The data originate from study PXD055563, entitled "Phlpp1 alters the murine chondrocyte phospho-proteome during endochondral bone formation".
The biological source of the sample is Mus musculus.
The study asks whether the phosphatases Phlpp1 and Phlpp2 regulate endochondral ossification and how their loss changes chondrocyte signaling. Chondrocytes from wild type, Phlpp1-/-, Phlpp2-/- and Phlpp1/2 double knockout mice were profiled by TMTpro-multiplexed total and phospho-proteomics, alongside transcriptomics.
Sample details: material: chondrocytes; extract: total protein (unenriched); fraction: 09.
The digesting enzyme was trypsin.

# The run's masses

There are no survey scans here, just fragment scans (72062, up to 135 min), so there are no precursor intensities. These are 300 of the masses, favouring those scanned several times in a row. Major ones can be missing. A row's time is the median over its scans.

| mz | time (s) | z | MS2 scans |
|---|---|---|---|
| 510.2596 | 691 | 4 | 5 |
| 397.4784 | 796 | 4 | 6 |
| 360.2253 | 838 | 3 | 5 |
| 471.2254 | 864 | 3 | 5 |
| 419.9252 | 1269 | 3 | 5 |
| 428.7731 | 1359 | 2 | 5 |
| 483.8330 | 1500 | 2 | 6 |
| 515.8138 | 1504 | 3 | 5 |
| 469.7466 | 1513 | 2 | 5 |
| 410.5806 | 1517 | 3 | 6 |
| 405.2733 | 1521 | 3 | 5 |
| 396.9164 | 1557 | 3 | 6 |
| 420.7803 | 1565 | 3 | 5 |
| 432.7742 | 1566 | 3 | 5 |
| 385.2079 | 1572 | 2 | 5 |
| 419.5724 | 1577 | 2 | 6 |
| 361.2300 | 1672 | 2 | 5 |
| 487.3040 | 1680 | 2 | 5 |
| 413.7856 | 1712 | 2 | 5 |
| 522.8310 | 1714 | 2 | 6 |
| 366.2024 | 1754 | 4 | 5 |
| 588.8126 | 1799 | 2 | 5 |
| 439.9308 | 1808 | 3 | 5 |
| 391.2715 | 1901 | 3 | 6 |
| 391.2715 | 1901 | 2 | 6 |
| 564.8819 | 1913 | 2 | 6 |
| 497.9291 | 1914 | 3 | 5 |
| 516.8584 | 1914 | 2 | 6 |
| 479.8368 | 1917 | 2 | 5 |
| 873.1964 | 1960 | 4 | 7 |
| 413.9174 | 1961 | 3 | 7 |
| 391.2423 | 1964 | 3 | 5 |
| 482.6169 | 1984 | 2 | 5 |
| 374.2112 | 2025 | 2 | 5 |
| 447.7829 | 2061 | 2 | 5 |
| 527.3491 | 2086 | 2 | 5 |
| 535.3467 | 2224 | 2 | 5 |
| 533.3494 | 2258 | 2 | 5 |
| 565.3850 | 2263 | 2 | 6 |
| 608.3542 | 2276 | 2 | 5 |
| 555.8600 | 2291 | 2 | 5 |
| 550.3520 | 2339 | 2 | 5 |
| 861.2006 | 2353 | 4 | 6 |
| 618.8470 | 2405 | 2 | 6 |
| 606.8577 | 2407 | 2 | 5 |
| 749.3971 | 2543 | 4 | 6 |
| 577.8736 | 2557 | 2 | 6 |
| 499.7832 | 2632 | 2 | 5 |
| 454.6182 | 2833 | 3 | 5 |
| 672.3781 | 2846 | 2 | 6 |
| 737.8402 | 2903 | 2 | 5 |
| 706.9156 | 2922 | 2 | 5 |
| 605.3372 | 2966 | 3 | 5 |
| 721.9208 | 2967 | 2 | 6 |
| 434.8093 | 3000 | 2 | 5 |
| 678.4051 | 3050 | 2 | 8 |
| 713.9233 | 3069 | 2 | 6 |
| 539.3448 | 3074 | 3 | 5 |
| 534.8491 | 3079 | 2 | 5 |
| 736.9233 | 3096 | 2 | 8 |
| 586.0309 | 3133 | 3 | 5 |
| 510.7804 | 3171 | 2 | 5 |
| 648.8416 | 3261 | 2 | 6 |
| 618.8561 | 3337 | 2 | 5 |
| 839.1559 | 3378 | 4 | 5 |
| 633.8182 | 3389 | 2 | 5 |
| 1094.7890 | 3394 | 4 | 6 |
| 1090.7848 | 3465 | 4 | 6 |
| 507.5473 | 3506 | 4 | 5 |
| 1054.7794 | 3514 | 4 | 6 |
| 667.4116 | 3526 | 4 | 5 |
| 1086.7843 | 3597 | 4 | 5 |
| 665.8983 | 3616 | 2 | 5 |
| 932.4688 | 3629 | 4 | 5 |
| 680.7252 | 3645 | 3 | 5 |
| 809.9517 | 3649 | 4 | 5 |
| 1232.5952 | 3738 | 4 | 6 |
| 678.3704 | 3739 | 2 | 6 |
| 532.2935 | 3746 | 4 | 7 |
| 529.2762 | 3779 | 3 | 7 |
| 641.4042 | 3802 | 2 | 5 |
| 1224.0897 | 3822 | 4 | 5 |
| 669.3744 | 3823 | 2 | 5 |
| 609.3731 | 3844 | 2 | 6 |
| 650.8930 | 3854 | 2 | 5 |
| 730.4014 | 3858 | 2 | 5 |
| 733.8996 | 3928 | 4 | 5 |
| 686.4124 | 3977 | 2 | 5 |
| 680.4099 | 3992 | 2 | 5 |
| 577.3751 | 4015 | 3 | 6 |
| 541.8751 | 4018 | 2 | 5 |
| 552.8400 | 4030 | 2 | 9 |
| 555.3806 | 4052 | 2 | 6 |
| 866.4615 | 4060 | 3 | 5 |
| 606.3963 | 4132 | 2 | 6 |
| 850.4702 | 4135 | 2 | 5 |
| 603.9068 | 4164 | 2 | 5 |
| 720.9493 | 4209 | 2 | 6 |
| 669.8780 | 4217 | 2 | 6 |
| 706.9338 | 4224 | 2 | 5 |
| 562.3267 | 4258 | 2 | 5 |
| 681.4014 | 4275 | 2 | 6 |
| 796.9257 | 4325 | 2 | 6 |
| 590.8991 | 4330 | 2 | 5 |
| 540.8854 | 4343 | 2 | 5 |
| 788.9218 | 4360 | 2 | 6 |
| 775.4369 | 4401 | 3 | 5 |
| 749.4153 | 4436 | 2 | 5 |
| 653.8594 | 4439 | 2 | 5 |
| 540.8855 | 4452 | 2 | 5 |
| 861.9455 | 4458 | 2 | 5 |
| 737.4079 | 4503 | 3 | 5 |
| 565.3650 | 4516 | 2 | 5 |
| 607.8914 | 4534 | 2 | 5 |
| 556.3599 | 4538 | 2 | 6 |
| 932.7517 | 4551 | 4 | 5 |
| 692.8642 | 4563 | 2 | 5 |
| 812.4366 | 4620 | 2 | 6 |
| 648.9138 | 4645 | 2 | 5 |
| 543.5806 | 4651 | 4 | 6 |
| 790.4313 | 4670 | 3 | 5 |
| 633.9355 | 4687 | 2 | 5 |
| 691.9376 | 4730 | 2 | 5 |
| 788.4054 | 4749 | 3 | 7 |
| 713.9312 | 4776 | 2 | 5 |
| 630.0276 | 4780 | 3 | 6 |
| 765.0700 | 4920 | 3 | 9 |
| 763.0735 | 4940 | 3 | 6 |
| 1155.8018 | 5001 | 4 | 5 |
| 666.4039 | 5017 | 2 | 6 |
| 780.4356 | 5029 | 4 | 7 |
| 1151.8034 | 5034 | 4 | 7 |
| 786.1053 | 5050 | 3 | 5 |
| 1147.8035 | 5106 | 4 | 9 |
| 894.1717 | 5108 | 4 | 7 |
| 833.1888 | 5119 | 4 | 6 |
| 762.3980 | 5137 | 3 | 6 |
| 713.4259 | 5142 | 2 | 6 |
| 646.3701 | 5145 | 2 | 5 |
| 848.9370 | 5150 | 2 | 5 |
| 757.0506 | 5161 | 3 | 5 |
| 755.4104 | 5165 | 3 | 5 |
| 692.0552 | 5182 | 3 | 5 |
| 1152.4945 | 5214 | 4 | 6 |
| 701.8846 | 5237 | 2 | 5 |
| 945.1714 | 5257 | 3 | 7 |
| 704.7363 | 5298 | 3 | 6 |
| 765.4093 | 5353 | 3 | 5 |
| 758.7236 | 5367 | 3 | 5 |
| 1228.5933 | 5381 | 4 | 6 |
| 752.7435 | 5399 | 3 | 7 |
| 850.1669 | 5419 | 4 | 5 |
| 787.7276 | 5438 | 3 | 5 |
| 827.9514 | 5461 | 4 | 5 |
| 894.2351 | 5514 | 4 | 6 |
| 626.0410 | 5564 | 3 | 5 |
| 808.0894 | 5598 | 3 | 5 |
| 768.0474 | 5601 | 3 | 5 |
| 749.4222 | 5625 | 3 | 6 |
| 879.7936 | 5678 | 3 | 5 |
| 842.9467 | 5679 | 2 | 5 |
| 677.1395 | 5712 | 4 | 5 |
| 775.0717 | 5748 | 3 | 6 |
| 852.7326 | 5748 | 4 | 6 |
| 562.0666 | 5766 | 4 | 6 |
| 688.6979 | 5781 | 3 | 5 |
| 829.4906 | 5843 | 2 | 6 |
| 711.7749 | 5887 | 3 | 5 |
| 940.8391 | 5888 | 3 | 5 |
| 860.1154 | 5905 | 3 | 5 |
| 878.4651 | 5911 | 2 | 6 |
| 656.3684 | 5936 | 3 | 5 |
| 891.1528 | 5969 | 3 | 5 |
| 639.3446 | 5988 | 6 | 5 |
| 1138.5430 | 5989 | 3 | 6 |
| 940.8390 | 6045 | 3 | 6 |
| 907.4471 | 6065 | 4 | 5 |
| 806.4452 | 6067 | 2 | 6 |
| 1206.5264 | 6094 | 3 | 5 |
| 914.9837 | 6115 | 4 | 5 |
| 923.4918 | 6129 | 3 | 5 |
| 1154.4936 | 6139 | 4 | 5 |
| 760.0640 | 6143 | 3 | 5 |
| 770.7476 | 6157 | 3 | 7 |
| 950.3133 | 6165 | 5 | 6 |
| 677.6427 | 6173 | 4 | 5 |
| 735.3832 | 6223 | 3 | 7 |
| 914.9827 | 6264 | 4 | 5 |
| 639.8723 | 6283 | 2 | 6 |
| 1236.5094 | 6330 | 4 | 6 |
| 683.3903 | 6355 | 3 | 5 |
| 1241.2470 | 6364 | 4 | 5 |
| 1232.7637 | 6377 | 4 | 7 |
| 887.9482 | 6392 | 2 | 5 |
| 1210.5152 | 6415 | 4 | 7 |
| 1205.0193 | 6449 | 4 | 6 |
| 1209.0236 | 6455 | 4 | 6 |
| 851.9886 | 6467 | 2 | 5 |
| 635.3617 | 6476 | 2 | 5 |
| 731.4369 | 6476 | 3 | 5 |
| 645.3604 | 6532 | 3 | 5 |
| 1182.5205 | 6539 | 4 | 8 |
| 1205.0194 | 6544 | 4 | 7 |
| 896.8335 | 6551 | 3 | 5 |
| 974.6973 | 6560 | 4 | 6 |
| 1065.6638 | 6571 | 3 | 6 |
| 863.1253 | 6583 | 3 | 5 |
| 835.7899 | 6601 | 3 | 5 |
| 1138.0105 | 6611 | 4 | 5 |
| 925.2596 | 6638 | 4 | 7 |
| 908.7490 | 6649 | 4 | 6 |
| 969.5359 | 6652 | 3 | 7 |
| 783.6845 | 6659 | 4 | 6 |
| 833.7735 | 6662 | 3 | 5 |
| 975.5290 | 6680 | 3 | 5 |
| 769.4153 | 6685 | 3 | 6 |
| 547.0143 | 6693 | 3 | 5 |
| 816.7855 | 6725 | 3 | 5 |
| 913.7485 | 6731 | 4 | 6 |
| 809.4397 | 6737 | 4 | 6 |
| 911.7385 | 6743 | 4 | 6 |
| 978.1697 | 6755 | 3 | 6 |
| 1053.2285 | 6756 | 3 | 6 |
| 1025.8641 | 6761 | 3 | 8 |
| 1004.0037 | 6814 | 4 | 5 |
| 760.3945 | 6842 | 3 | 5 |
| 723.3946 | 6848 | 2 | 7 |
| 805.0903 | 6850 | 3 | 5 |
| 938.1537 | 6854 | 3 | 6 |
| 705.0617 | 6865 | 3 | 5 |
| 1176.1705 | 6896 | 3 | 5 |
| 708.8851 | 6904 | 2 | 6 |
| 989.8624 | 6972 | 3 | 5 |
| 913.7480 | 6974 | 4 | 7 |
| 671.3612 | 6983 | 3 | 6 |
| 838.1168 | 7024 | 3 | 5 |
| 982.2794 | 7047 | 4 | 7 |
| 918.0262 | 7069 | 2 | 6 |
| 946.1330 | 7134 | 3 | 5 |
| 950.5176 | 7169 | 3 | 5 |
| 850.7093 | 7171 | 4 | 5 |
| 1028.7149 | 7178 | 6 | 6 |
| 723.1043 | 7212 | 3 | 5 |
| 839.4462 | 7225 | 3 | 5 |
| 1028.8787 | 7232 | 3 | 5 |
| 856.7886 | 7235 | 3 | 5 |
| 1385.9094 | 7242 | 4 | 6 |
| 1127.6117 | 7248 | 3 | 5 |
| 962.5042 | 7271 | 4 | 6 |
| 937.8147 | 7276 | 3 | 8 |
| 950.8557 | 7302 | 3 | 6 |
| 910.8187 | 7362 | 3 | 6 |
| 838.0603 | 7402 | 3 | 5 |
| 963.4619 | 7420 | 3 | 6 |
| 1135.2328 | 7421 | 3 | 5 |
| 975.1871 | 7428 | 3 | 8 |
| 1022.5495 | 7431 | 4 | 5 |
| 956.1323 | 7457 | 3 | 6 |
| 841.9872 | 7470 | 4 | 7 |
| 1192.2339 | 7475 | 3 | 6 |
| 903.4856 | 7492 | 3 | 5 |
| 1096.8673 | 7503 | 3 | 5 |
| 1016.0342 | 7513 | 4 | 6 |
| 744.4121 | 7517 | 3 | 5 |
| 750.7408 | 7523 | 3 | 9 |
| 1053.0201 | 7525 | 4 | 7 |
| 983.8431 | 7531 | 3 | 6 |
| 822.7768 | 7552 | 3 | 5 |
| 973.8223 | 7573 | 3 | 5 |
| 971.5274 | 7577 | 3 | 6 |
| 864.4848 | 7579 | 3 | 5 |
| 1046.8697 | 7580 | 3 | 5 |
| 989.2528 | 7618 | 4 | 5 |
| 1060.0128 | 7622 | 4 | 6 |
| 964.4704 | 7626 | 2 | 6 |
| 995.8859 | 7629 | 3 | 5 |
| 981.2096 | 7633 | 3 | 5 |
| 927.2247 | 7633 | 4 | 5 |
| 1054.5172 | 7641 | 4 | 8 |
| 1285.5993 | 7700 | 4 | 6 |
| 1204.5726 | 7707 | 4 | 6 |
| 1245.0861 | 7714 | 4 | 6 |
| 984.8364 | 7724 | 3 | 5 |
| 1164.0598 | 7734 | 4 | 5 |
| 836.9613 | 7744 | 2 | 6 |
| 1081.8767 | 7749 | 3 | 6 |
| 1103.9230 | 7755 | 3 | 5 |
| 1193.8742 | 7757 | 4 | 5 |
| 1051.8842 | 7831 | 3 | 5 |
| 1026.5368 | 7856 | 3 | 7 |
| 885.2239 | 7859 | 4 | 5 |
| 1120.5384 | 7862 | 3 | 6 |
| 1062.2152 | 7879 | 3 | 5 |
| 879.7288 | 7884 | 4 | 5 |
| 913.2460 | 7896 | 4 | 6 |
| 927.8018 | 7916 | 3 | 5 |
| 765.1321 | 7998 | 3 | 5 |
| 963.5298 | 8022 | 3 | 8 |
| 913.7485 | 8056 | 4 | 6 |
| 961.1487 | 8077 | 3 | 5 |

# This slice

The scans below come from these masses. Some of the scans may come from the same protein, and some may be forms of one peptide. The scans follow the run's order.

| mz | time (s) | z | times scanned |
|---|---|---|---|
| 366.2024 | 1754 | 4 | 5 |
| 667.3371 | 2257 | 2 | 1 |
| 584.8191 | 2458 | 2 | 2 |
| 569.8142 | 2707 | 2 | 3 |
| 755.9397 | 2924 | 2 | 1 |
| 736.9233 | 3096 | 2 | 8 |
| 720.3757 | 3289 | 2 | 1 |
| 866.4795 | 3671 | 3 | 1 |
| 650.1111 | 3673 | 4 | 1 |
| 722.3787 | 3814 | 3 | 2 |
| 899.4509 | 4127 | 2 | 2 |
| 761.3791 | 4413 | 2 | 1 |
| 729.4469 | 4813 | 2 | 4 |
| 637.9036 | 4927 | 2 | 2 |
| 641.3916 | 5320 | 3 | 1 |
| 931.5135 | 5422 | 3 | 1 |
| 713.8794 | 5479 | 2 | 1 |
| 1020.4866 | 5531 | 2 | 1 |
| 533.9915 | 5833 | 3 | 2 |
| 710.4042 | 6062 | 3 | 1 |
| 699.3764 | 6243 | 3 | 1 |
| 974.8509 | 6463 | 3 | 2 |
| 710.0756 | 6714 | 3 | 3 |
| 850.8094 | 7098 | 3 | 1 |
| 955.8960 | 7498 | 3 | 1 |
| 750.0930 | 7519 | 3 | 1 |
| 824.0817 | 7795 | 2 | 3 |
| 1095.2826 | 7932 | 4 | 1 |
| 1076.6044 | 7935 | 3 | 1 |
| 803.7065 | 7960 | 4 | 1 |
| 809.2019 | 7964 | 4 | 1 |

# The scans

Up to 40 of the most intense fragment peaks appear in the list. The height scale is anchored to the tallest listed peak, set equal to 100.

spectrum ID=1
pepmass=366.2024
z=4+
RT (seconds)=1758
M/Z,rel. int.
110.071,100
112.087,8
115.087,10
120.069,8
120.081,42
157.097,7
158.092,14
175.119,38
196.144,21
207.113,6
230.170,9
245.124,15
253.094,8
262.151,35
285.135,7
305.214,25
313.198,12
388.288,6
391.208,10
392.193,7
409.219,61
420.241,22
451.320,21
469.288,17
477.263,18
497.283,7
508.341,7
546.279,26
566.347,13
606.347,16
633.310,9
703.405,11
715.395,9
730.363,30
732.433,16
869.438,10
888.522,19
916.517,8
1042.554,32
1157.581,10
Sequence: [TMTpro]-N[Deamidated]GVRPSHFSR (0.99)
From: Small ribosomal subunit protein eS19 (Rps19, Q9CZX8)
Annotated peaks:
110.071: immonium H
409.219: y3
120.081: immonium F
175.119: y1
262.151: y2
1042.554: y9
730.363: y6
546.279: y4
305.214: whole tag
420.241: b1
888.522: a6
477.263: b2
732.433: b4
245.124: y2-NH3
158.092: y1-NH3
313.198: int. GVR
869.438: y7-NH3
391.208: y3-H2O
633.310: y5
112.087: immonium R-NH3
916.517: b6
285.135: int. HF
157.097: int. GV
392.193: y3-NH3

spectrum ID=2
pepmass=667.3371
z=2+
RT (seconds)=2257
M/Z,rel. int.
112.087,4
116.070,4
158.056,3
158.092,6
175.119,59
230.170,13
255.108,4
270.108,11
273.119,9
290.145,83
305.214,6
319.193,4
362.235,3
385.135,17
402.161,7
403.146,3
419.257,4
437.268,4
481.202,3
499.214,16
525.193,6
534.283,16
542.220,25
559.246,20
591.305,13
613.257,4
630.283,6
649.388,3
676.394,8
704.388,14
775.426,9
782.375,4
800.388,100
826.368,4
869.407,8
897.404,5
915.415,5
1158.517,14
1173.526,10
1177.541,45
Sequence: [TMTpro]-GGN[Deamidated]GLAPGDDR (0.99)
From: N-acetylgalactosaminyltransferase 7 (Galnt7, Q80VA0)
Annotated peaks:
800.388: y8
290.145: y2
175.119: y1
542.220: y5-NH3
559.246: y5
385.135: int. PGDD
534.283: b3
704.388: b5
591.305: b4
270.108: int. PGD
273.119: y2-NH3
775.426: b6
676.394: a5
158.092: y1-NH3
305.214: whole tag
630.283: y6
897.404: y9-H2O
915.415: y9
419.257: b2
112.087: immonium R-NH3
613.257: y6-NH3
782.375: y8-H2O
362.235: b1

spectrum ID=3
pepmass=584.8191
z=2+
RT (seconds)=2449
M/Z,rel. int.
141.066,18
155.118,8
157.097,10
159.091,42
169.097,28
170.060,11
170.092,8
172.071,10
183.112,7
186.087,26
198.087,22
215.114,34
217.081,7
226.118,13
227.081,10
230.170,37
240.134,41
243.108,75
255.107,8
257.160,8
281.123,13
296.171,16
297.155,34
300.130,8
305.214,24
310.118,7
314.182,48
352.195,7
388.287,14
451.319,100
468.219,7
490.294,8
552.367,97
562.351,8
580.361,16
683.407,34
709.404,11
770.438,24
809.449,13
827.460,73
Sequence: GGAGVGSMTK[TMTpro] (0.99)
From: Small ribosomal subunit protein eS19 (Rps19, Q9CZX8)
Annotated peaks:
451.319: y1
552.367: y2
243.108: b4
827.460: y5
215.114: a4
683.407: y3
186.087: b3
770.438: y4
305.214: whole tag
809.449: y5-H2O
157.097: int. GV
468.219: b7-H2O

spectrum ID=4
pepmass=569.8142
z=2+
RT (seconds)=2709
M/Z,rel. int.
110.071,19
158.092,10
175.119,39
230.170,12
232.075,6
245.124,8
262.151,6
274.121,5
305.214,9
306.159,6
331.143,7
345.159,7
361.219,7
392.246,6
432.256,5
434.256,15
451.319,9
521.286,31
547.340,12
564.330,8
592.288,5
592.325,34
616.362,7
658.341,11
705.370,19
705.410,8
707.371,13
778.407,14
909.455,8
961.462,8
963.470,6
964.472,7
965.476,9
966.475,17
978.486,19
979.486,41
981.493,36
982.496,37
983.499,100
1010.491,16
Sequence: [TMTpro]-EIC[Carbamidomethyl]AVSR (0.99)
From: Transcription initiation factor IIB (Gtf2b, P62915)
Annotated peaks:
175.119: y1
705.370: y6
434.256: b1
778.407: b4
707.371: b3
547.340: b2
158.092: y1-NH3
305.214: whole tag
245.124: y2-NH3
345.159: int. IC[Carbamidomethyl]A
361.219: y3
331.143: int. C[Carbamidomethyl]AV
262.151: y2
592.288: y5
432.256: y4

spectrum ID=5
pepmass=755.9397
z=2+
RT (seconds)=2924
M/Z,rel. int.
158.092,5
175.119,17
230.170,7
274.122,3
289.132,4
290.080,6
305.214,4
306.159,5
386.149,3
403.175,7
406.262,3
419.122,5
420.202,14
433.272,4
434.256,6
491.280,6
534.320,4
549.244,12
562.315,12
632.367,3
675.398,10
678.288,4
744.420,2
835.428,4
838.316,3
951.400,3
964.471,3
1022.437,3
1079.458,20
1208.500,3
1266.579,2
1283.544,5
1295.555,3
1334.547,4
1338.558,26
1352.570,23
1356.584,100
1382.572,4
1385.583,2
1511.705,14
Sequence: [TMTpro]-QAQLEEGK[TMTpro] (0.90)
From: Pre-mRNA-splicing factor ISY1 homolog (Isy1, Q69ZQ2)
Annotated peaks:
433.272: b1
305.214: whole tag
632.367: b3
Probably mixed in: [TMTpro]-EGALC[Carbamidomethyl]EENMR, charge 2, m/z 756.86; its peaks: y1 175.119, y2 306.159, y3 420.202, b2 491.280, y4 549.244, b3 562.315, b4 675.398, y5 678.288, b5 835.428, y6 838.316, y7 951.400, b6 964.471, y8 1022.437, y9 1079.458

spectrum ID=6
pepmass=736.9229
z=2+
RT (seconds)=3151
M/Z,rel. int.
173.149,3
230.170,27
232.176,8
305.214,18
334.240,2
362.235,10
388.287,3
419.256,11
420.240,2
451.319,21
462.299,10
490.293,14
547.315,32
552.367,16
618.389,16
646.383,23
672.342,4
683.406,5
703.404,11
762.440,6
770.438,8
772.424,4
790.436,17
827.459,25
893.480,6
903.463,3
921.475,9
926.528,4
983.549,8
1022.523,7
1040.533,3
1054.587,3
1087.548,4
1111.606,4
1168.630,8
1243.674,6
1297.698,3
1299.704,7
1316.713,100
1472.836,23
Compared with scan 3, the neutral mass is about 304.21 Da heavier. The peaks in common include scan 3's y1, y2, y3, y4 and y5. Shifted by that mass: that scan's b3 to 490.293, b4 to 547.315.
Sequence: [TMTpro]-GGAGVGSMTK[TMTpro] (0.99)
From: Small ribosomal subunit protein eS19 (Rps19, Q9CZX8)
Annotated peaks:
547.315: b4
827.459: y5
1472.836: precursor
646.383: b5
451.319: y1
305.214: whole tag
790.436: b7
618.389: a5
552.367: y2
490.293: b3
703.404: b6
419.256: b2
362.235: b1
462.299: a3
921.475: b8
983.549: y7
770.438: y4
1022.523: b9
893.480: a8
762.440: a7
683.406: y3
926.528: y6
1111.606: y9
772.424: b7-H2O
1054.587: y8
903.463: b8-H2O
334.240: a1

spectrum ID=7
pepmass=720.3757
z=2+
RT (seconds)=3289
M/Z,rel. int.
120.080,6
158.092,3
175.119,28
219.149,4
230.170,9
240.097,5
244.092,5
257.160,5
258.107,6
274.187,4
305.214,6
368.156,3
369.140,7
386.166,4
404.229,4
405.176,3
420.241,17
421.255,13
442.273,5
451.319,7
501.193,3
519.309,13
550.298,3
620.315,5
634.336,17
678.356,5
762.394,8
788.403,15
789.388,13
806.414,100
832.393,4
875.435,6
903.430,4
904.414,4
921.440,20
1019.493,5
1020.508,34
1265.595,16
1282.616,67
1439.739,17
Sequence: [TMTpro]-DVN[Deamidated]QQEFVR (0.99)
From: Small ribosomal subunit protein eS19 (Rps19, Q9CZX8)
Annotated peaks:
806.414: y6
1020.508: y8
175.119: y1
921.440: y7
420.241: b1
634.336: b3
1439.739: precursor
788.403: y6-H2O
789.388: y6-NH3
519.309: b2
421.255: y3
762.394: b4
120.080: immonium F
305.214: whole tag
258.107: int. QE
257.160: y2-NH3
244.092: int. N[Deamidated]Q
240.097: int. QE-H2O
678.356: y5
1019.493: b6
903.430: y7-H2O
274.187: y2
386.166: int. QQE
904.414: y7-NH3
404.229: y3-NH3
158.092: y1-NH3
405.176: int. QEF
368.156: int. QQE-H2O
550.298: y4
501.193: int. N[Deamidated]QQE

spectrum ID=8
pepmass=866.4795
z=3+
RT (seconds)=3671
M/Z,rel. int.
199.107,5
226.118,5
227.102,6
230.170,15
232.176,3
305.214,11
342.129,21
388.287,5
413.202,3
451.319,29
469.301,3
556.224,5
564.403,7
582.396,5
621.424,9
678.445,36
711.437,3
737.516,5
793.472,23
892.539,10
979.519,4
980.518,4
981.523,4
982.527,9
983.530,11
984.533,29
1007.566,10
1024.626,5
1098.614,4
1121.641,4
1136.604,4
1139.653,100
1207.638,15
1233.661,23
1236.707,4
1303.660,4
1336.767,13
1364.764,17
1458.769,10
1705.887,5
Sequence: [TMTpro]-K[TMTpro]EASDPQPEDVDGGLK[TMTpro] (0.99)
From: F-actin-capping protein subunit alpha-1 (Capza1, P47753)
Annotated peaks:
1139.653: b5
678.445: y4
451.319: y1
793.472: y5
1233.661: y9
342.129: int. PED
1364.764: b7
1336.767: a7
305.214: whole tag
1007.566: y7
1458.769: y11
892.539: y6
621.424: y3
564.403: y2
227.102: int. PE
199.107: int. PE-CO
226.118: int. PQ
737.516: b1
556.224: int. PEDVD
1705.887: b10
1024.626: b4
1121.641: b5-H2O
1136.604: y8
1236.707: b6
469.301: b3++

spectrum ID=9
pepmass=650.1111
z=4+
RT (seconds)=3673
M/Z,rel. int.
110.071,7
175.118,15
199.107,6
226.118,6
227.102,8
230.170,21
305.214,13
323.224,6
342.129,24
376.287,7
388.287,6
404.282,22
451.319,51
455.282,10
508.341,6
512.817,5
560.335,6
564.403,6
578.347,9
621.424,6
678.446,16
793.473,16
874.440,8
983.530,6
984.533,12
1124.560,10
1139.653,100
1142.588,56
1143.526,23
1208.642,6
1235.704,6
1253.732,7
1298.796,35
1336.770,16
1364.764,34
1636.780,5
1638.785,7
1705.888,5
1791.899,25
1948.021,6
The same neutral mass as scan 8, in a different charge state and at about the same time. The peaks in common include that scan's b5, b7, b10, y1, y2, y3, y4 and y5.
Sequence: [TMTpro]-K[TMTpro]EASDPQPEDVDGGLK[TMTpro] (0.99)
From: F-actin-capping protein subunit alpha-1 (Capza1, P47753)
Annotated peaks:
1139.653: b5
451.319: y1
1364.764: b7
342.129: int. PED
678.446: y4
1336.770: a7
793.473: y5
305.214: whole tag
564.403: y2
621.424: y3
512.817: b4++
1705.888: b10

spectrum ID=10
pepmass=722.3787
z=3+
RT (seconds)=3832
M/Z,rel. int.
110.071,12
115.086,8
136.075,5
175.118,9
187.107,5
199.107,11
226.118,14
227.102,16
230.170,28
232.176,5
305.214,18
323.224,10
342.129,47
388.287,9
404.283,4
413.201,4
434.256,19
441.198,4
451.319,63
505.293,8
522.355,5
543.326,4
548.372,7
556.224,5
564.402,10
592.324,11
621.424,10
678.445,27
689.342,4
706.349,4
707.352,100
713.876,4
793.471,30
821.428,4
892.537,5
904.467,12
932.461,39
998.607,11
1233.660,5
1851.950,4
Against scan 9, the neutral mass is about 432.30 Da lighter. Shared peaks include that scan's y1, y2, y3, y4 and y5. Moved by the same mass: that scan's b5 to 707.352 (b4 here), b7 to 932.461 (b6 here).
Sequence: [TMTpro]-EASDPQPEDVDGGLK[TMTpro] (0.99)
From: F-actin-capping protein subunit alpha-1 (Capza1, P47753)
Annotated peaks:
707.352: b4
451.319: y1
342.129: int. PED
932.461: b6
793.471: y5
678.445: y4
434.256: b1
305.214: whole tag
227.102: int. PE
226.118: int. PQ
904.467: a6
199.107: int. PE-CO
592.324: b3
564.402: y2
621.424: y3
505.293: b2
1233.660: y9
556.224: int. PEDVD
892.537: y6
441.198: int. PEDV
689.342: b4-H2O

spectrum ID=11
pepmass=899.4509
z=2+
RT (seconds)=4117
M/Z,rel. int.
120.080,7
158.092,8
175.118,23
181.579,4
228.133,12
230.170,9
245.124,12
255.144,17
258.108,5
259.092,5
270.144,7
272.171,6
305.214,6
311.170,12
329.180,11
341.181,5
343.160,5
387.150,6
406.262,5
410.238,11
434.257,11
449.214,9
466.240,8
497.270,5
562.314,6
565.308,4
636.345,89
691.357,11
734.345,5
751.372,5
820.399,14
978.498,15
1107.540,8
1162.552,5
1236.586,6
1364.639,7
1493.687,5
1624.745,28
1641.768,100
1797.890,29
Sequence: [TMTpro]-EQEELNDAVGFSR (0.99)
From: Poly(A)-specific ribonuclease PARN (Parn, Q8VDG3)
Annotated peaks:
636.345: y6
1797.890: precursor
175.118: y1
978.498: y9
820.399: b4
228.133: int. LN
245.124: y2-NH3
691.357: b3
434.257: b1
449.214: y4-NH3
466.240: y4
158.092: y1-NH3
1107.540: y10
1364.639: y12
120.080: immonium F
562.314: b2
305.214: whole tag
387.150: int. QEE
1236.586: y11
751.372: y7
1162.552: b7
258.108: int. QE
734.345: y7-NH3
343.160: int. LND
259.092: int. EE
406.262: a1
565.308: y5

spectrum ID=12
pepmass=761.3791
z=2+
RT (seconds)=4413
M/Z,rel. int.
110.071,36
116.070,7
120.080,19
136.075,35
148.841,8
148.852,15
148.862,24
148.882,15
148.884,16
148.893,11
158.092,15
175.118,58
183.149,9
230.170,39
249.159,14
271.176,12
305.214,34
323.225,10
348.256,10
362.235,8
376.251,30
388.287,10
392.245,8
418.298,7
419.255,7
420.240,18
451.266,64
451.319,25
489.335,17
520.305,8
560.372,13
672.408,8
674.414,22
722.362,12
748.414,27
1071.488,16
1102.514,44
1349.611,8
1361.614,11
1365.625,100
Sequence: [TMTpro]-DTSNFSDYIR (0.65)
From: Ubiquitin-like modifier-activating enzyme 1 (Uba1, Q02053), if the peptide is right
Annotated peaks:
451.266: y3
175.118: y1
1102.514: y9
136.075: immonium Y
305.214: whole tag
120.080: immonium F
420.240: b1
1071.488: b7
158.092: y1-NH3
271.176: y2-NH3
722.362: b4
392.245: a1

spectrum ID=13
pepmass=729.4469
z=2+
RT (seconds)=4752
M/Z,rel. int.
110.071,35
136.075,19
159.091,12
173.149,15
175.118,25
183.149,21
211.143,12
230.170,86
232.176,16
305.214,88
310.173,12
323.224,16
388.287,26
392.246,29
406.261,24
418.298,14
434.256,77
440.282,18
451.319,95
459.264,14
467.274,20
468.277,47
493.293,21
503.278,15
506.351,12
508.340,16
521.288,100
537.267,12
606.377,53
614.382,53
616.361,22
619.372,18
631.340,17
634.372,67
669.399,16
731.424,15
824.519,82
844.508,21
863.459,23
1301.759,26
Sequence: [TMTpro]-ESLPIYK[TMTpro] (0.99)
From: ATP-dependent RNA helicase DHX8 (Dhx8, A2A4P0)
Annotated peaks:
521.288: b2
451.319: y1
305.214: whole tag
824.519: y4
434.256: b1
634.372: b3
614.382: y2
606.377: a3
406.261: a1
616.361: b3-H2O
493.293: a2
844.508: b5
183.149: int. LP-CO
136.075: immonium Y
503.278: b2-H2O
731.424: b4
211.143: int. LP

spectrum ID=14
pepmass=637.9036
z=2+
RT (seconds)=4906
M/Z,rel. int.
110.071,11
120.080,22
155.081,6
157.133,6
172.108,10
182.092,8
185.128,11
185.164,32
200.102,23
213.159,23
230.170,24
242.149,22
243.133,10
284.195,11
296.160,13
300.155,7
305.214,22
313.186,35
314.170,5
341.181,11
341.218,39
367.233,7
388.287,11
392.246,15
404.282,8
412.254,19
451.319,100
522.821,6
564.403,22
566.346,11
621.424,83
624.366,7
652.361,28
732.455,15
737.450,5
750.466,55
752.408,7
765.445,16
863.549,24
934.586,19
Sequence: VLQALEGLK[TMTpro] (0.99)
From: Small ribosomal subunit protein eS19 (Rps19, Q9CZX8)
Annotated peaks:
451.319: y1
621.424: y3
750.466: y4
341.218: b3
313.186: int. LQA
185.164: a2
863.549: y5
213.159: b2
200.102: int. QA
305.214: whole tag
242.149: int. LQ
564.403: y2
412.254: b4
934.586: y6
732.455: y4-H2O
296.160: int. ALE-H2O
185.128: int. AL
172.108: int. QA-CO
243.133: int. LE
300.155: int. LEG
522.821: y7-H2O++
157.133: int. AL-CO
314.170: int. ALE

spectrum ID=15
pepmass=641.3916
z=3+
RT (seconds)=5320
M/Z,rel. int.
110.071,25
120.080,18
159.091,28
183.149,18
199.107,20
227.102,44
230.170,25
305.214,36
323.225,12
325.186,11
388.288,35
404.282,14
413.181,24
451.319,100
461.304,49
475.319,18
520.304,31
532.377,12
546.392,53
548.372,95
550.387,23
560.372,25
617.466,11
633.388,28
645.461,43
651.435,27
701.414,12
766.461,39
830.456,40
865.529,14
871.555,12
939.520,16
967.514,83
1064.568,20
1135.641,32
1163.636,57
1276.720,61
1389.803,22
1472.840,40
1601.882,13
Sequence: LK[TMTpro]VPEWVDTVK[TMTpro] (0.99)
From: Small ribosomal subunit protein eS19 (Rps19, Q9CZX8)
Annotated peaks:
451.319: y1
546.392: b2
645.461: b3
766.461: y4
305.214: whole tag
159.091: immonium W
651.435: y3
413.181: int. PEW
550.387: y2
865.529: y5
871.555: b5
532.377: y2-H2O
617.466: a3

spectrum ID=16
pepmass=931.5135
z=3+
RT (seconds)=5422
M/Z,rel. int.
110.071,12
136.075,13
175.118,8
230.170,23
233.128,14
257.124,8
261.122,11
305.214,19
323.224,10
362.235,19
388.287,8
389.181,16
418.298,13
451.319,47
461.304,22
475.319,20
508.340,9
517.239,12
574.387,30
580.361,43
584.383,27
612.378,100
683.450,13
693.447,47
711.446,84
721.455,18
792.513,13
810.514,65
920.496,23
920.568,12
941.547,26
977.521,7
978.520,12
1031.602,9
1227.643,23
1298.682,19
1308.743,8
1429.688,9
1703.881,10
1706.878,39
Sequence: [TMTpro]-LGHVVMGNN[Deamidated]AVSPYQQVIEK[TMTpro] (0.65) / [TMTpro]-LGHVVMGN[Deamidated]NAVSPYQQVIEK[TMTpro] (0.35)
The peaks do not settle the modification site.
From: Eukaryotic translation initiation factor 3 subunit E (Eif3e, P60229)
Annotated peaks, taking the likeliest candidate:
612.378: b3
711.446: b4
810.514: b5
451.319: y1
693.447: y3
580.361: y2
584.383: a3
941.547: b6
1227.643: b9
475.319: b2
1298.682: b10
305.214: whole tag
389.181: int. PYQ
233.128: int. PY-CO
792.513: y4
418.298: b1
683.450: a4
136.075: immonium Y
110.071: immonium H
517.239: int. PYQQ
920.568: y5
261.122: int. PY
1031.602: y6-NH3
257.124: int. QQ
1308.743: y8

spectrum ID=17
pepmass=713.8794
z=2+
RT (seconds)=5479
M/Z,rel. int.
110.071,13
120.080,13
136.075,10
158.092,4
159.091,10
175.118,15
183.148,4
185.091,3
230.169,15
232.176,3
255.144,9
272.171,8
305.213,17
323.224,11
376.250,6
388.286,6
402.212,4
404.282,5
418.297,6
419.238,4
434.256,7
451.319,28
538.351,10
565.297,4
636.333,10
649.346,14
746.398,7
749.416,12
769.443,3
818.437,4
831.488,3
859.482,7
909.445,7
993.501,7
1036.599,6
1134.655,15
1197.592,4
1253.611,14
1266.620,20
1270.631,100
Sequence: [TMTpro]-EMAIC[Carbamidomethyl]VFPR (0.99)
From: Poly(A)-specific ribonuclease PARN (Parn, Q8VDG3)
Annotated peaks:
305.213: whole tag
175.118: y1
120.080: immonium F
749.416: b4
636.333: b3
255.144: y2-NH3
272.171: y2
909.445: b5
993.501: y8
434.256: b1
419.238: y3
565.297: b2
402.212: y3-NH3
158.092: y1-NH3

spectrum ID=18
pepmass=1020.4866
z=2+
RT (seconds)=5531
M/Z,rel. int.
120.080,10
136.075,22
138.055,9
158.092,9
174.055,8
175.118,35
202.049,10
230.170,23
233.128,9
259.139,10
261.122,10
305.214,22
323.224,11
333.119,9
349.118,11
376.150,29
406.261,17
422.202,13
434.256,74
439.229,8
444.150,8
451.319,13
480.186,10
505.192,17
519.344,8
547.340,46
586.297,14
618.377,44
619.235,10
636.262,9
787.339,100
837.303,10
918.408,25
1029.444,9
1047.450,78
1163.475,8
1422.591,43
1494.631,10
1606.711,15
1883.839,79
Sequence: [TMTpro]-ELAPYDENW[Dioxidation]FYTR (0.90)
From: Small ribosomal subunit protein eS19 (Rps19, Q9CZX8)
Annotated peaks:
787.339: y5-NH3
1047.450: y7
434.256: b1
547.340: b2
618.377: b3
1422.591: y10
175.118: y1
376.150: int. PYD
918.408: y6
136.075: immonium Y
305.214: whole tag
406.261: a1
505.192: int. PYDE
1606.711: y12
586.297: y4
422.202: y3-NH3
619.235: int. PYDEN
480.186: int. NW[Dioxidation]F
259.139: y2-NH3
261.122: int. PY
837.303: int. PYDENW[Dioxidation]
120.080: immonium F
158.092: y1-NH3
333.119: int. NW[Dioxidation]
1029.444: y7-H2O
233.128: int. PY-CO
519.344: a2
439.229: y3

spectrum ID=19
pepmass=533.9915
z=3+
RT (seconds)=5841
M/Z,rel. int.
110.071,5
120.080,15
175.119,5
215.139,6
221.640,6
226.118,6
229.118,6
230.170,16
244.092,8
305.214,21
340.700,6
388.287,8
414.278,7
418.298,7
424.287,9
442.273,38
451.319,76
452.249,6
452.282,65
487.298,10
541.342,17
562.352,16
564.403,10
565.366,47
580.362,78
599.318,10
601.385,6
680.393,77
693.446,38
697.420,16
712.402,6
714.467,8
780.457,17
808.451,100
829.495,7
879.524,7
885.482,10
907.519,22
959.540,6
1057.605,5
Sequence: [TMTpro]-FIDQVIEK[TMTpro] (0.99)
From: Poly(A)-specific ribonuclease PARN (Parn, Q8VDG3)
Annotated peaks:
808.451: b4
580.362: y2
680.393: b3
451.319: y1
452.282: b1
565.366: b2
693.446: y3
907.519: b5
305.214: whole tag
780.457: a4
562.352: y2-H2O
120.080: immonium F
424.287: a1
244.092: int. DQ
879.524: a5
229.118: int. ID

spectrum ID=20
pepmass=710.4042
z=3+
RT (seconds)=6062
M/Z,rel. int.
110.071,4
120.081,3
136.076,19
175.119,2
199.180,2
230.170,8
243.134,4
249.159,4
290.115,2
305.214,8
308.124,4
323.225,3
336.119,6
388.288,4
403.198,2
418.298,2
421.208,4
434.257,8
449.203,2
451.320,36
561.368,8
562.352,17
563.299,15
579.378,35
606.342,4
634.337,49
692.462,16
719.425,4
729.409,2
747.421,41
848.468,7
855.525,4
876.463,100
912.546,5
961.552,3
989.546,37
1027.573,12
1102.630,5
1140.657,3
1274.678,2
Sequence: [TMTpro]-EEALELIN[Deamidated]GYIQK[TMTpro] (0.99)
From: Peptidyl-prolyl cis-trans isomerase NIMA-interacting 1 (Pin1, Q9QUR7)
Annotated peaks:
876.463: b5
634.337: b3
747.421: b4
989.546: b6
451.320: y1
579.378: y2
136.076: immonium Y
562.352: y2-NH3
692.462: y3
563.299: b2
1027.573: y6
561.368: y2-H2O
305.214: whole tag
434.257: b1
848.468: a5
336.119: int. N[Deamidated]GY
1102.630: b7
912.546: y5
719.425: a4
855.525: y4
243.134: int. LE
606.342: a3
961.552: a6
1140.657: y7
1274.678: b9
449.203: int. IN[Deamidated]GY
729.409: b4-H2O

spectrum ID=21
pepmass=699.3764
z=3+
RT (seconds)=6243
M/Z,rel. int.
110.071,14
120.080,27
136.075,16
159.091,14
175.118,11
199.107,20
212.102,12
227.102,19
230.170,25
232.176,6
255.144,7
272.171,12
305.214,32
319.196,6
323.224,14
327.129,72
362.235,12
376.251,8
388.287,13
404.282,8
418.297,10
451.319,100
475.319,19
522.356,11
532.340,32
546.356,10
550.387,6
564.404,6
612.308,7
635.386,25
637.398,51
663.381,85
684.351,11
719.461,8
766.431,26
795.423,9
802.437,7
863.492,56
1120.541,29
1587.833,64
Sequence: [TMTpro]-GIGMMPNDIPEWK[TMTpro] (0.99)
From: ATP-dependent RNA helicase DHX8 (Dhx8, A2A4P0)
Annotated peaks:
451.319: y1
663.381: b4
327.129: int. PND
863.492: y4
637.398: y2
532.340: b3
305.214: whole tag
1120.541: b8
635.386: a4
199.107: int. PE-CO
227.102: int. PE
475.319: b2
159.091: immonium W
212.102: int. PN
362.235: b1

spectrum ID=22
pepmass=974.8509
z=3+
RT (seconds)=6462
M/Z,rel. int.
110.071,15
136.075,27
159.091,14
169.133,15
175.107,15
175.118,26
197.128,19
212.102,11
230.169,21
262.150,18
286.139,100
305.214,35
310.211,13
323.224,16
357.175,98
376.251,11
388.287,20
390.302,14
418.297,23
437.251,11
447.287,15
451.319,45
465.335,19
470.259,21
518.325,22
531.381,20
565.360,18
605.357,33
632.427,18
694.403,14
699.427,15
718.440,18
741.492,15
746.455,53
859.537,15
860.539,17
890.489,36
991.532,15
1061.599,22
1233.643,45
Sequence: [TMTpro]-AAASLGDTLSEQQLGDSDIPVIVYR (0.99)
From: Arf-GAP with Rho-GAP domain, ANK repeat and PH domain-containing protein 1 (Arap1, Q4LDD4)
Annotated peaks:
286.139: int. LGD
746.455: y6
1233.643: y11
890.489: b7
305.214: whole tag
605.357: b4
136.075: immonium Y
175.118: y1
1061.599: y9
518.325: b3
718.440: b5
859.537: y7
991.532: b8
447.287: b2
310.211: int. IPV
437.251: y3
376.251: b1

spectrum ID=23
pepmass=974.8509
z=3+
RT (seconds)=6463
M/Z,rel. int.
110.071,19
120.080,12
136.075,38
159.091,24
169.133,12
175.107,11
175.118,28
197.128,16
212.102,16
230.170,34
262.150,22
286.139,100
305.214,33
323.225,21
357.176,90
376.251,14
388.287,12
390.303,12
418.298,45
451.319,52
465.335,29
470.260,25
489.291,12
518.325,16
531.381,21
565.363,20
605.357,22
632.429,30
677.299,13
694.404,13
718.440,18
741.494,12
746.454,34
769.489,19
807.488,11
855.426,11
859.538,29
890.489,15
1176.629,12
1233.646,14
Same precursor as scan 22 and at about the same time. Recurring here: scan 22's b3, b4, b5, b7, y1, y6, y7 and y11.
Sequence: [TMTpro]-AAASLGDTLSEQQLGDSDIPVIVYR (0.90)
From: Arf-GAP with Rho-GAP domain, ANK repeat and PH domain-containing protein 1 (Arap1, Q4LDD4)
Annotated peaks:
286.139: int. LGD
136.075: immonium Y
746.454: y6
305.214: whole tag
859.538: y7
175.118: y1
605.357: b4
718.440: b5
518.325: b3
890.489: b7
1233.646: y11
376.251: b1
1176.629: y10

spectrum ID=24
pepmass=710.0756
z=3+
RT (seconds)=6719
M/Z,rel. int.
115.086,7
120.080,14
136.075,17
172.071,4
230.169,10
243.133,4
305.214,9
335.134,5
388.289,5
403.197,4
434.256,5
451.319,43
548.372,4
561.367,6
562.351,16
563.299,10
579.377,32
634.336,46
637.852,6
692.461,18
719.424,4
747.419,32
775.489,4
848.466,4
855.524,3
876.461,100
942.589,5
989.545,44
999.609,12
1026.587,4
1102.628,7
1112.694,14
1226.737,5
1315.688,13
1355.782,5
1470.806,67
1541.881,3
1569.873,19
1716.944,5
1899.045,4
Against scan 20, this peptide measures about 0.99 Da lighter. Shared peaks include scan 20's b4, b5, b6, b7, y1, y2, y3 and y4. Moved by the same mass: scan 20's y6 to 1026.587.
Sequence: [TMTpro]-EEALELINGYIQK[TMTpro] (0.99)
From: Peptidyl-prolyl cis-trans isomerase NIMA-interacting 1 (Pin1, Q9QUR7)
Annotated peaks:
876.461: b5
634.336: b3
989.545: b6
451.319: y1
579.377: y2
747.419: b4
692.461: y3
136.075: immonium Y
562.351: y2-NH3
563.299: b2
305.214: whole tag
1102.628: b7
561.367: y2-H2O
434.256: b1
335.134: int. NGY
719.424: a4
848.466: a5
172.071: int. NG
243.133: int. LE
1026.587: y6
855.524: y4

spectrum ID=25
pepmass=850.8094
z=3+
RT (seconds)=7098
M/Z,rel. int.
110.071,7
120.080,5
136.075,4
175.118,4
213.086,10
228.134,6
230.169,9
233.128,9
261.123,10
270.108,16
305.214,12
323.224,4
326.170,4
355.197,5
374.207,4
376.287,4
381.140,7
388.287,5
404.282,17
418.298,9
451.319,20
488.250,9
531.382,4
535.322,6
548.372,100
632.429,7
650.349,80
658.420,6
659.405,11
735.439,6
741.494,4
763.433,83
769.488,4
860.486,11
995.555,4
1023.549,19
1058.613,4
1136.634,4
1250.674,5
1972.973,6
Sequence: [TMTpro]-VMDIPYLNLEGPDLQPK[TMTpro] (0.99)
From: Poly(A)-specific ribonuclease PARN (Parn, Q8VDG3)
Annotated peaks:
548.372: y2
763.433: b4
650.349: b3
451.319: y1
1023.549: b6
404.282: b1
270.108: int. GPD
305.214: whole tag
659.405: y3-NH3
860.486: b5
213.086: int. PD
261.123: int. PY
233.128: int. PY-CO
488.250: int. PYLN
735.439: a4
535.322: b2
658.420: y3-H2O
228.134: int. LN
1250.674: b8
326.170: int. DIP
374.207: int. IPY
1136.634: b7
376.287: a1
136.075: immonium Y
995.555: a6
1058.613: y7

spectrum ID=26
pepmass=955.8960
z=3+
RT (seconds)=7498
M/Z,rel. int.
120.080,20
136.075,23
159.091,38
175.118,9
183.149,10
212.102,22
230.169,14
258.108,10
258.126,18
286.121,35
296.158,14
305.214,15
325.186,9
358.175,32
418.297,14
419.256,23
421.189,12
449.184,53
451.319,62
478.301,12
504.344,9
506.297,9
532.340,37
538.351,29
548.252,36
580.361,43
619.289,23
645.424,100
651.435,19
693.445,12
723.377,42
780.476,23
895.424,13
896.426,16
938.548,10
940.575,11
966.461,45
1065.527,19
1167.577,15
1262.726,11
Sequence: [TMTpro]-NILPPTPIWAPVPNLSAELSK[TMTpro] (0.99)
From: SEC24 homolog B, COPII coat complex component (Sec24b, Q80ZX0)
Annotated peaks:
645.424: b3
451.319: y1
159.091: immonium W
532.340: b2
538.351: y2
780.476: y4
419.256: b1
651.435: y3
305.214: whole tag
296.158: int. PPT
1262.726: y9
940.575: b6
938.548: y6
506.297: int. PPTPI
504.344: a2
325.186: int. PNL

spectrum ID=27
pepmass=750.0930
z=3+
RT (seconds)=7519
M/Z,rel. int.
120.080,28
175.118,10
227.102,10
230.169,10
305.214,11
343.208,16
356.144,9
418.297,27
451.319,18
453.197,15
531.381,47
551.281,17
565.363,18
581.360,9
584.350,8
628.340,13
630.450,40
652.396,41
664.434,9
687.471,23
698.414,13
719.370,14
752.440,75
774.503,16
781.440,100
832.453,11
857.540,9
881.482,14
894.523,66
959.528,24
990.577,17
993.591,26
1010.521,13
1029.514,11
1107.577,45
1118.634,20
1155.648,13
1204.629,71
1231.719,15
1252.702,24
Sequence: [TMTpro]-YLAEIVLIDDFSNK[TMTpro] (0.98)
From: N-acetylgalactosaminyltransferase 7 (Galnt7, Q80VA0)
Annotated peaks:
781.440: b4
894.523: b5
652.396: b3
120.080: immonium F
993.591: b6
451.319: y1
565.363: y2
628.340: y8++
305.214: whole tag
1029.514: y6
581.360: b2

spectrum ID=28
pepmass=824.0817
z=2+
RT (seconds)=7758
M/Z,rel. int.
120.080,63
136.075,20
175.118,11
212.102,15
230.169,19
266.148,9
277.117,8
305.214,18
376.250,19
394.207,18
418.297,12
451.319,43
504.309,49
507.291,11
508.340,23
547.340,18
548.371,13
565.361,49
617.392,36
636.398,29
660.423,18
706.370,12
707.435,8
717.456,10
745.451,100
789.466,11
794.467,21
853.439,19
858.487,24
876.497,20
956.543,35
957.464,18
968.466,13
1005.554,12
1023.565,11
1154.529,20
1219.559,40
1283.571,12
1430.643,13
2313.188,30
Sequence: unidentified
Part of the spectrum fits: [TMTpro]-AQLQPNPPAQLASYEFDVLISAAGGK[TMTpro], charge 4, m/z 824.21; its peaks: y1 451.319, b2 504.309, y2 508.340, y3 565.361, b3 617.392, y4 636.398, y5 707.435, b4 745.451, y6 794.467, b6 956.543

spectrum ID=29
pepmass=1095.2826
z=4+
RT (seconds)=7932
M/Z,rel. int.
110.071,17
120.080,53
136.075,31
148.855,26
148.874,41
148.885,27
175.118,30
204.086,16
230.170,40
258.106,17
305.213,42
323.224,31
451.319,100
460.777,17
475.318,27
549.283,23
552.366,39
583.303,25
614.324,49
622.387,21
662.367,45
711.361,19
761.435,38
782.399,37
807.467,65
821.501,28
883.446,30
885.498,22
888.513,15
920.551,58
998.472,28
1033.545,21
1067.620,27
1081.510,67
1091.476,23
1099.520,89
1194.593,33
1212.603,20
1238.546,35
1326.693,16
Sequence: [TMTpro]-GLFGQLFC[Carbamidomethyl]DFGEEMVLTDSNGEQPLSAM[Oxidation]VSM[Oxidation]VTK[TMTpro] (0.40) / [TMTpro]-GLFGQLFC[Carbamidomethyl]DFGEEM[Oxidation]VLTDSNGEQPLSAMVSM[Oxidation]VTK[TMTpro] (0.20)
The peaks do not settle the modification site.
From: Ubiquitin-like modifier-activating enzyme 1 (Uba1, Q02053), if the peptide is right
Annotated peaks, taking the likeliest candidate:
451.319: y1
807.467: b5
920.551: b6
120.080: immonium F
305.213: whole tag
552.366: y2
821.501: y5-CH4SO
1067.620: b7
475.318: b2
885.498: y5
622.387: b3

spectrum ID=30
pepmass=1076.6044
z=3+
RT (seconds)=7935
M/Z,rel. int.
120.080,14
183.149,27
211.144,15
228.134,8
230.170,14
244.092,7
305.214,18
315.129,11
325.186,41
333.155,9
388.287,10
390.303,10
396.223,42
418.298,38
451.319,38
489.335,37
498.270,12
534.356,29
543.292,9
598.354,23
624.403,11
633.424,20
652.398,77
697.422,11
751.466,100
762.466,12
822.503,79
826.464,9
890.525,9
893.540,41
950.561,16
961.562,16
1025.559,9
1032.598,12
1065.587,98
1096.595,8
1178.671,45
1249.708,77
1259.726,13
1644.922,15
Sequence: [TMTpro]-LAYVAAGDLAPINAFIGGLAAQEVM[Oxidation]K[TMTpro] (0.99)
From: Ubiquitin-like modifier-activating enzyme 1 (Uba1, Q02053)
Annotated peaks:
751.466: b4
1065.587: b8
822.503: b5
1249.708: b10
652.398: b3
1178.671: b9
396.223: int. APIN
325.186: int. PIN
893.540: b6
418.298: b1
451.319: y1
489.335: b2
534.356: y2-CH4SO
183.149: int. PI-CO
598.354: y2
633.424: y3-CH4SO
305.214: whole tag
950.561: b7
961.562: y6-CH4SO
211.144: int. PI
1644.922: b14
120.080: immonium F
1259.726: y10-CH4SO
1032.598: y7-CH4SO
762.466: y4-CH4SO
624.403: a3
315.129: int. AAGD
697.422: y3
390.303: a1
890.525: y5-CH4SO
543.292: int. PINAF
826.464: y4
1025.559: y6
333.155: int. NAF
228.134: int. IN
1096.595: y7
244.092: int. AGD

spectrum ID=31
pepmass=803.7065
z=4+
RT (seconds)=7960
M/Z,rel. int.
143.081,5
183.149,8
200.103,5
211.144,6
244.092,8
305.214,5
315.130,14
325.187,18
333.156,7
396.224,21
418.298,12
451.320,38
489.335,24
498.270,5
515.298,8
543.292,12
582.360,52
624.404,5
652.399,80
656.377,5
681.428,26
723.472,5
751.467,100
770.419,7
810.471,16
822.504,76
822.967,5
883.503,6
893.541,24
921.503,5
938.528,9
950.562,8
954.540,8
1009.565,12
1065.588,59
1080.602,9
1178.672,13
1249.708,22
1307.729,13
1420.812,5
Relative to scan 30, the neutral mass is about 15.99 Da lighter. Recurring here: that scan's b4, b5, b6, b7, b8, b9, b10 and y1. Moved by the same mass: that scan's y2 to 582.360, y3 to 681.428, y4 to 810.471, y6 to 1009.565, y7 to 1080.602.
Sequence: [TMTpro]-LAYVAAGDLAPINAFIGGLAAQEVMK[TMTpro] (0.99)
From: Ubiquitin-like modifier-activating enzyme 1 (Uba1, Q02053)
Annotated peaks:
751.467: b4
652.399: b3
822.504: b5
1065.588: b8
582.360: y2
451.320: y1
681.428: y3
893.541: b6
489.335: b2
1249.708: b10
396.224: int. APIN
325.187: int. PIN
810.471: y4
315.130: int. AAGD
1178.672: b9
1307.729: y10
418.298: b1
543.292: int. PINAF
1009.565: y6
938.528: y5
1080.602: y7
244.092: int. AGD
950.562: b7
183.149: int. PI-CO
333.156: int. NAF
211.144: int. PI
656.377: int. PINAFI
200.103: int. AQ
305.214: whole tag
624.404: a3
1420.812: y11
723.472: a4
143.081: int. AA
921.503: y5-NH3

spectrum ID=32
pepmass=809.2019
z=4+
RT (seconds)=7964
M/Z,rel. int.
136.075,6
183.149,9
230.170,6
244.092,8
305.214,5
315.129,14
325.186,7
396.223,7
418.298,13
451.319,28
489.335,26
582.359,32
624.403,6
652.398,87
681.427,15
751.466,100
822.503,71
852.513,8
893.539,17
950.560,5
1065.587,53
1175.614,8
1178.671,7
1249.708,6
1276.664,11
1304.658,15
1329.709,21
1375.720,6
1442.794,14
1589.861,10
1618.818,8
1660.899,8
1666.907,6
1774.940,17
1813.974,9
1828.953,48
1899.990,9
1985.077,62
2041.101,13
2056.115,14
Against scan 31, this peptide measures about 21.98 Da heavier. Shared peaks include scan 31's b6, b7, b8, b9, b10, y1, y2 and y3. Shifted by that mass: that scan's y10 to 1329.709, y11 to 1442.794.
Sequence: [TMTpro]-LAYVAAGDLAPINAFIGGLAAQEVMK[TMTpro] plus a sodium ion in place of a proton (+21.982 Da), site not determined (0.90)
From: Ubiquitin-like modifier-activating enzyme 1 (Uba1, Q02053)
Annotated peaks:
751.466: b4
652.398: b3
822.503: b5
1985.077: y16
1065.587: b8
582.359: y2
451.319: y1
489.335: b2
1329.709: y10
1774.940: y14
893.539: b6
681.427: y3
2056.115: y17
1442.794: y11
315.129: int. AAGD
418.298: b1
1589.861: y12
244.092: int. AGD
1660.899: y13
325.186: int. PIN
1178.671: b9
396.223: int. APIN
1249.708: b10
624.403: a3
136.075: immonium Y
950.560: b7
305.214: whole tag

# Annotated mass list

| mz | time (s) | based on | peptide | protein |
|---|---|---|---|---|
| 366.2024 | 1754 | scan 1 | [TMTpro]-N[Deamidated]GVRPSHFSR | Rps19 |
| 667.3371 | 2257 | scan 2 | [TMTpro]-GGN[Deamidated]GLAPGDDR | Galnt7 |
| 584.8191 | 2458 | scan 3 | GGAGVGSMTK[TMTpro] | Rps19 |
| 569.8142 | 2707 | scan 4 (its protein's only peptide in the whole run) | [TMTpro]-EIC[Carbamidomethyl]AVSR | Gtf2b (rests on one peptide) |
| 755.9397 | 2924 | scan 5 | [TMTpro]-QAQLEEGK[TMTpro] | Isy1 |
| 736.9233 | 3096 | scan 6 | [TMTpro]-GGAGVGSMTK[TMTpro] | Rps19 |
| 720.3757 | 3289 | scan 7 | [TMTpro]-DVN[Deamidated]QQEFVR | Rps19 |
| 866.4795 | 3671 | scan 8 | [TMTpro]-K[TMTpro]EASDPQPEDVDGGLK[TMTpro] | Capza1 |
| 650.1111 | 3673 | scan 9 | [TMTpro]-K[TMTpro]EASDPQPEDVDGGLK[TMTpro] | Capza1 |
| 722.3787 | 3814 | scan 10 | [TMTpro]-EASDPQPEDVDGGLK[TMTpro] | Capza1 |
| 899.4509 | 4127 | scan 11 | [TMTpro]-EQEELNDAVGFSR | Parn |
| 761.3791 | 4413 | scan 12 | [TMTpro]-DTSNFSDYIR (uncertain) | Uba1, if the peptide is right |
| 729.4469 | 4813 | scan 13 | [TMTpro]-ESLPIYK[TMTpro] | Dhx8 |
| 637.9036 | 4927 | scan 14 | VLQALEGLK[TMTpro] | Rps19 |
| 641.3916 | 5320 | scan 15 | LK[TMTpro]VPEWVDTVK[TMTpro] | Rps19 |
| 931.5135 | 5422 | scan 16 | [TMTpro]-LGHVVMGNN[Deamidated]AVSPYQQVIEK[TMTpro] (site uncertain) | Eif3e |
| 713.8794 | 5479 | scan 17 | [TMTpro]-EMAIC[Carbamidomethyl]VFPR | Parn |
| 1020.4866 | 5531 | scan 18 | [TMTpro]-ELAPYDENW[Dioxidation]FYTR | Rps19 |
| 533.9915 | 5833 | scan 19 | [TMTpro]-FIDQVIEK[TMTpro] | Parn |
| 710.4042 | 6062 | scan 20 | [TMTpro]-EEALELIN[Deamidated]GYIQK[TMTpro] | Pin1 |
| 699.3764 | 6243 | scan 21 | [TMTpro]-GIGMMPNDIPEWK[TMTpro] | Dhx8 |
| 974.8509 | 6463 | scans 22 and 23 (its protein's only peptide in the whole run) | [TMTpro]-AAASLGDTLSEQQLGDSDIPVIVYR | Arap1 (rests on one peptide) |
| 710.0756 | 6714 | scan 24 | [TMTpro]-EEALELINGYIQK[TMTpro] | Pin1 |
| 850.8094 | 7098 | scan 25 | [TMTpro]-VMDIPYLNLEGPDLQPK[TMTpro] | Parn |
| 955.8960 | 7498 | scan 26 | [TMTpro]-NILPPTPIWAPVPNLSAELSK[TMTpro] | Sec24b |
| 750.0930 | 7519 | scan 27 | [TMTpro]-YLAEIVLIDDFSNK[TMTpro] | Galnt7 |
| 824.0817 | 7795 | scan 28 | no label | - |
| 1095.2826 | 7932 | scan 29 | [TMTpro]-GLFGQLFC[Carbamidomethyl]DFGEEMVLTDSNGEQPLSAM[Oxidation]VSM[Oxidation]VTK[TMTpro] (only a guess) | Uba1, if the peptide is right |
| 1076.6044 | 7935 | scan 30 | [TMTpro]-LAYVAAGDLAPINAFIGGLAAQEVM[Oxidation]K[TMTpro] | Uba1 |
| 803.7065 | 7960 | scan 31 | [TMTpro]-LAYVAAGDLAPINAFIGGLAAQEVMK[TMTpro] | Uba1 |
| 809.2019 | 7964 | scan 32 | [TMTpro]-LAYVAAGDLAPINAFIGGLAAQEVMK[TMTpro] + a sodium ion in place of a proton (+21.982 Da) (site open) | Uba1 |

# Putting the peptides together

- Scans 1, 3, 6, 7, 14, 15 and 18: 6 peptides of Small ribosomal subunit protein eS19 (Rps19, Q9CZX8). These scans cover residues 8-16, 28-38, 44-56, 68-77, 85-94 and 103-111 of its 145 residues.
- Scans 2 and 27: 2 peptides of N-acetylgalactosaminyltransferase 7 (Galnt7, Q80VA0). These scans cover residues 55-65 and 238-251 of its 657 residues.
- Scans 8, 9 and 10: 2 peptides of F-actin-capping protein subunit alpha-1 (Capza1, P47753). These scans cover residues 103-118 of its 286 residues.
- Scans 11, 17, 19 and 25: 4 peptides of Poly(A)-specific ribonuclease PARN (Parn, Q8VDG3). These scans cover residues 173-180, 253-265, 306-314 and 420-436 of its 624 residues.
- Scans 13 and 21: 2 peptides of ATP-dependent RNA helicase DHX8 (Dhx8, A2A4P0). These scans cover residues 551-563 and 587-593 of its 1244 residues.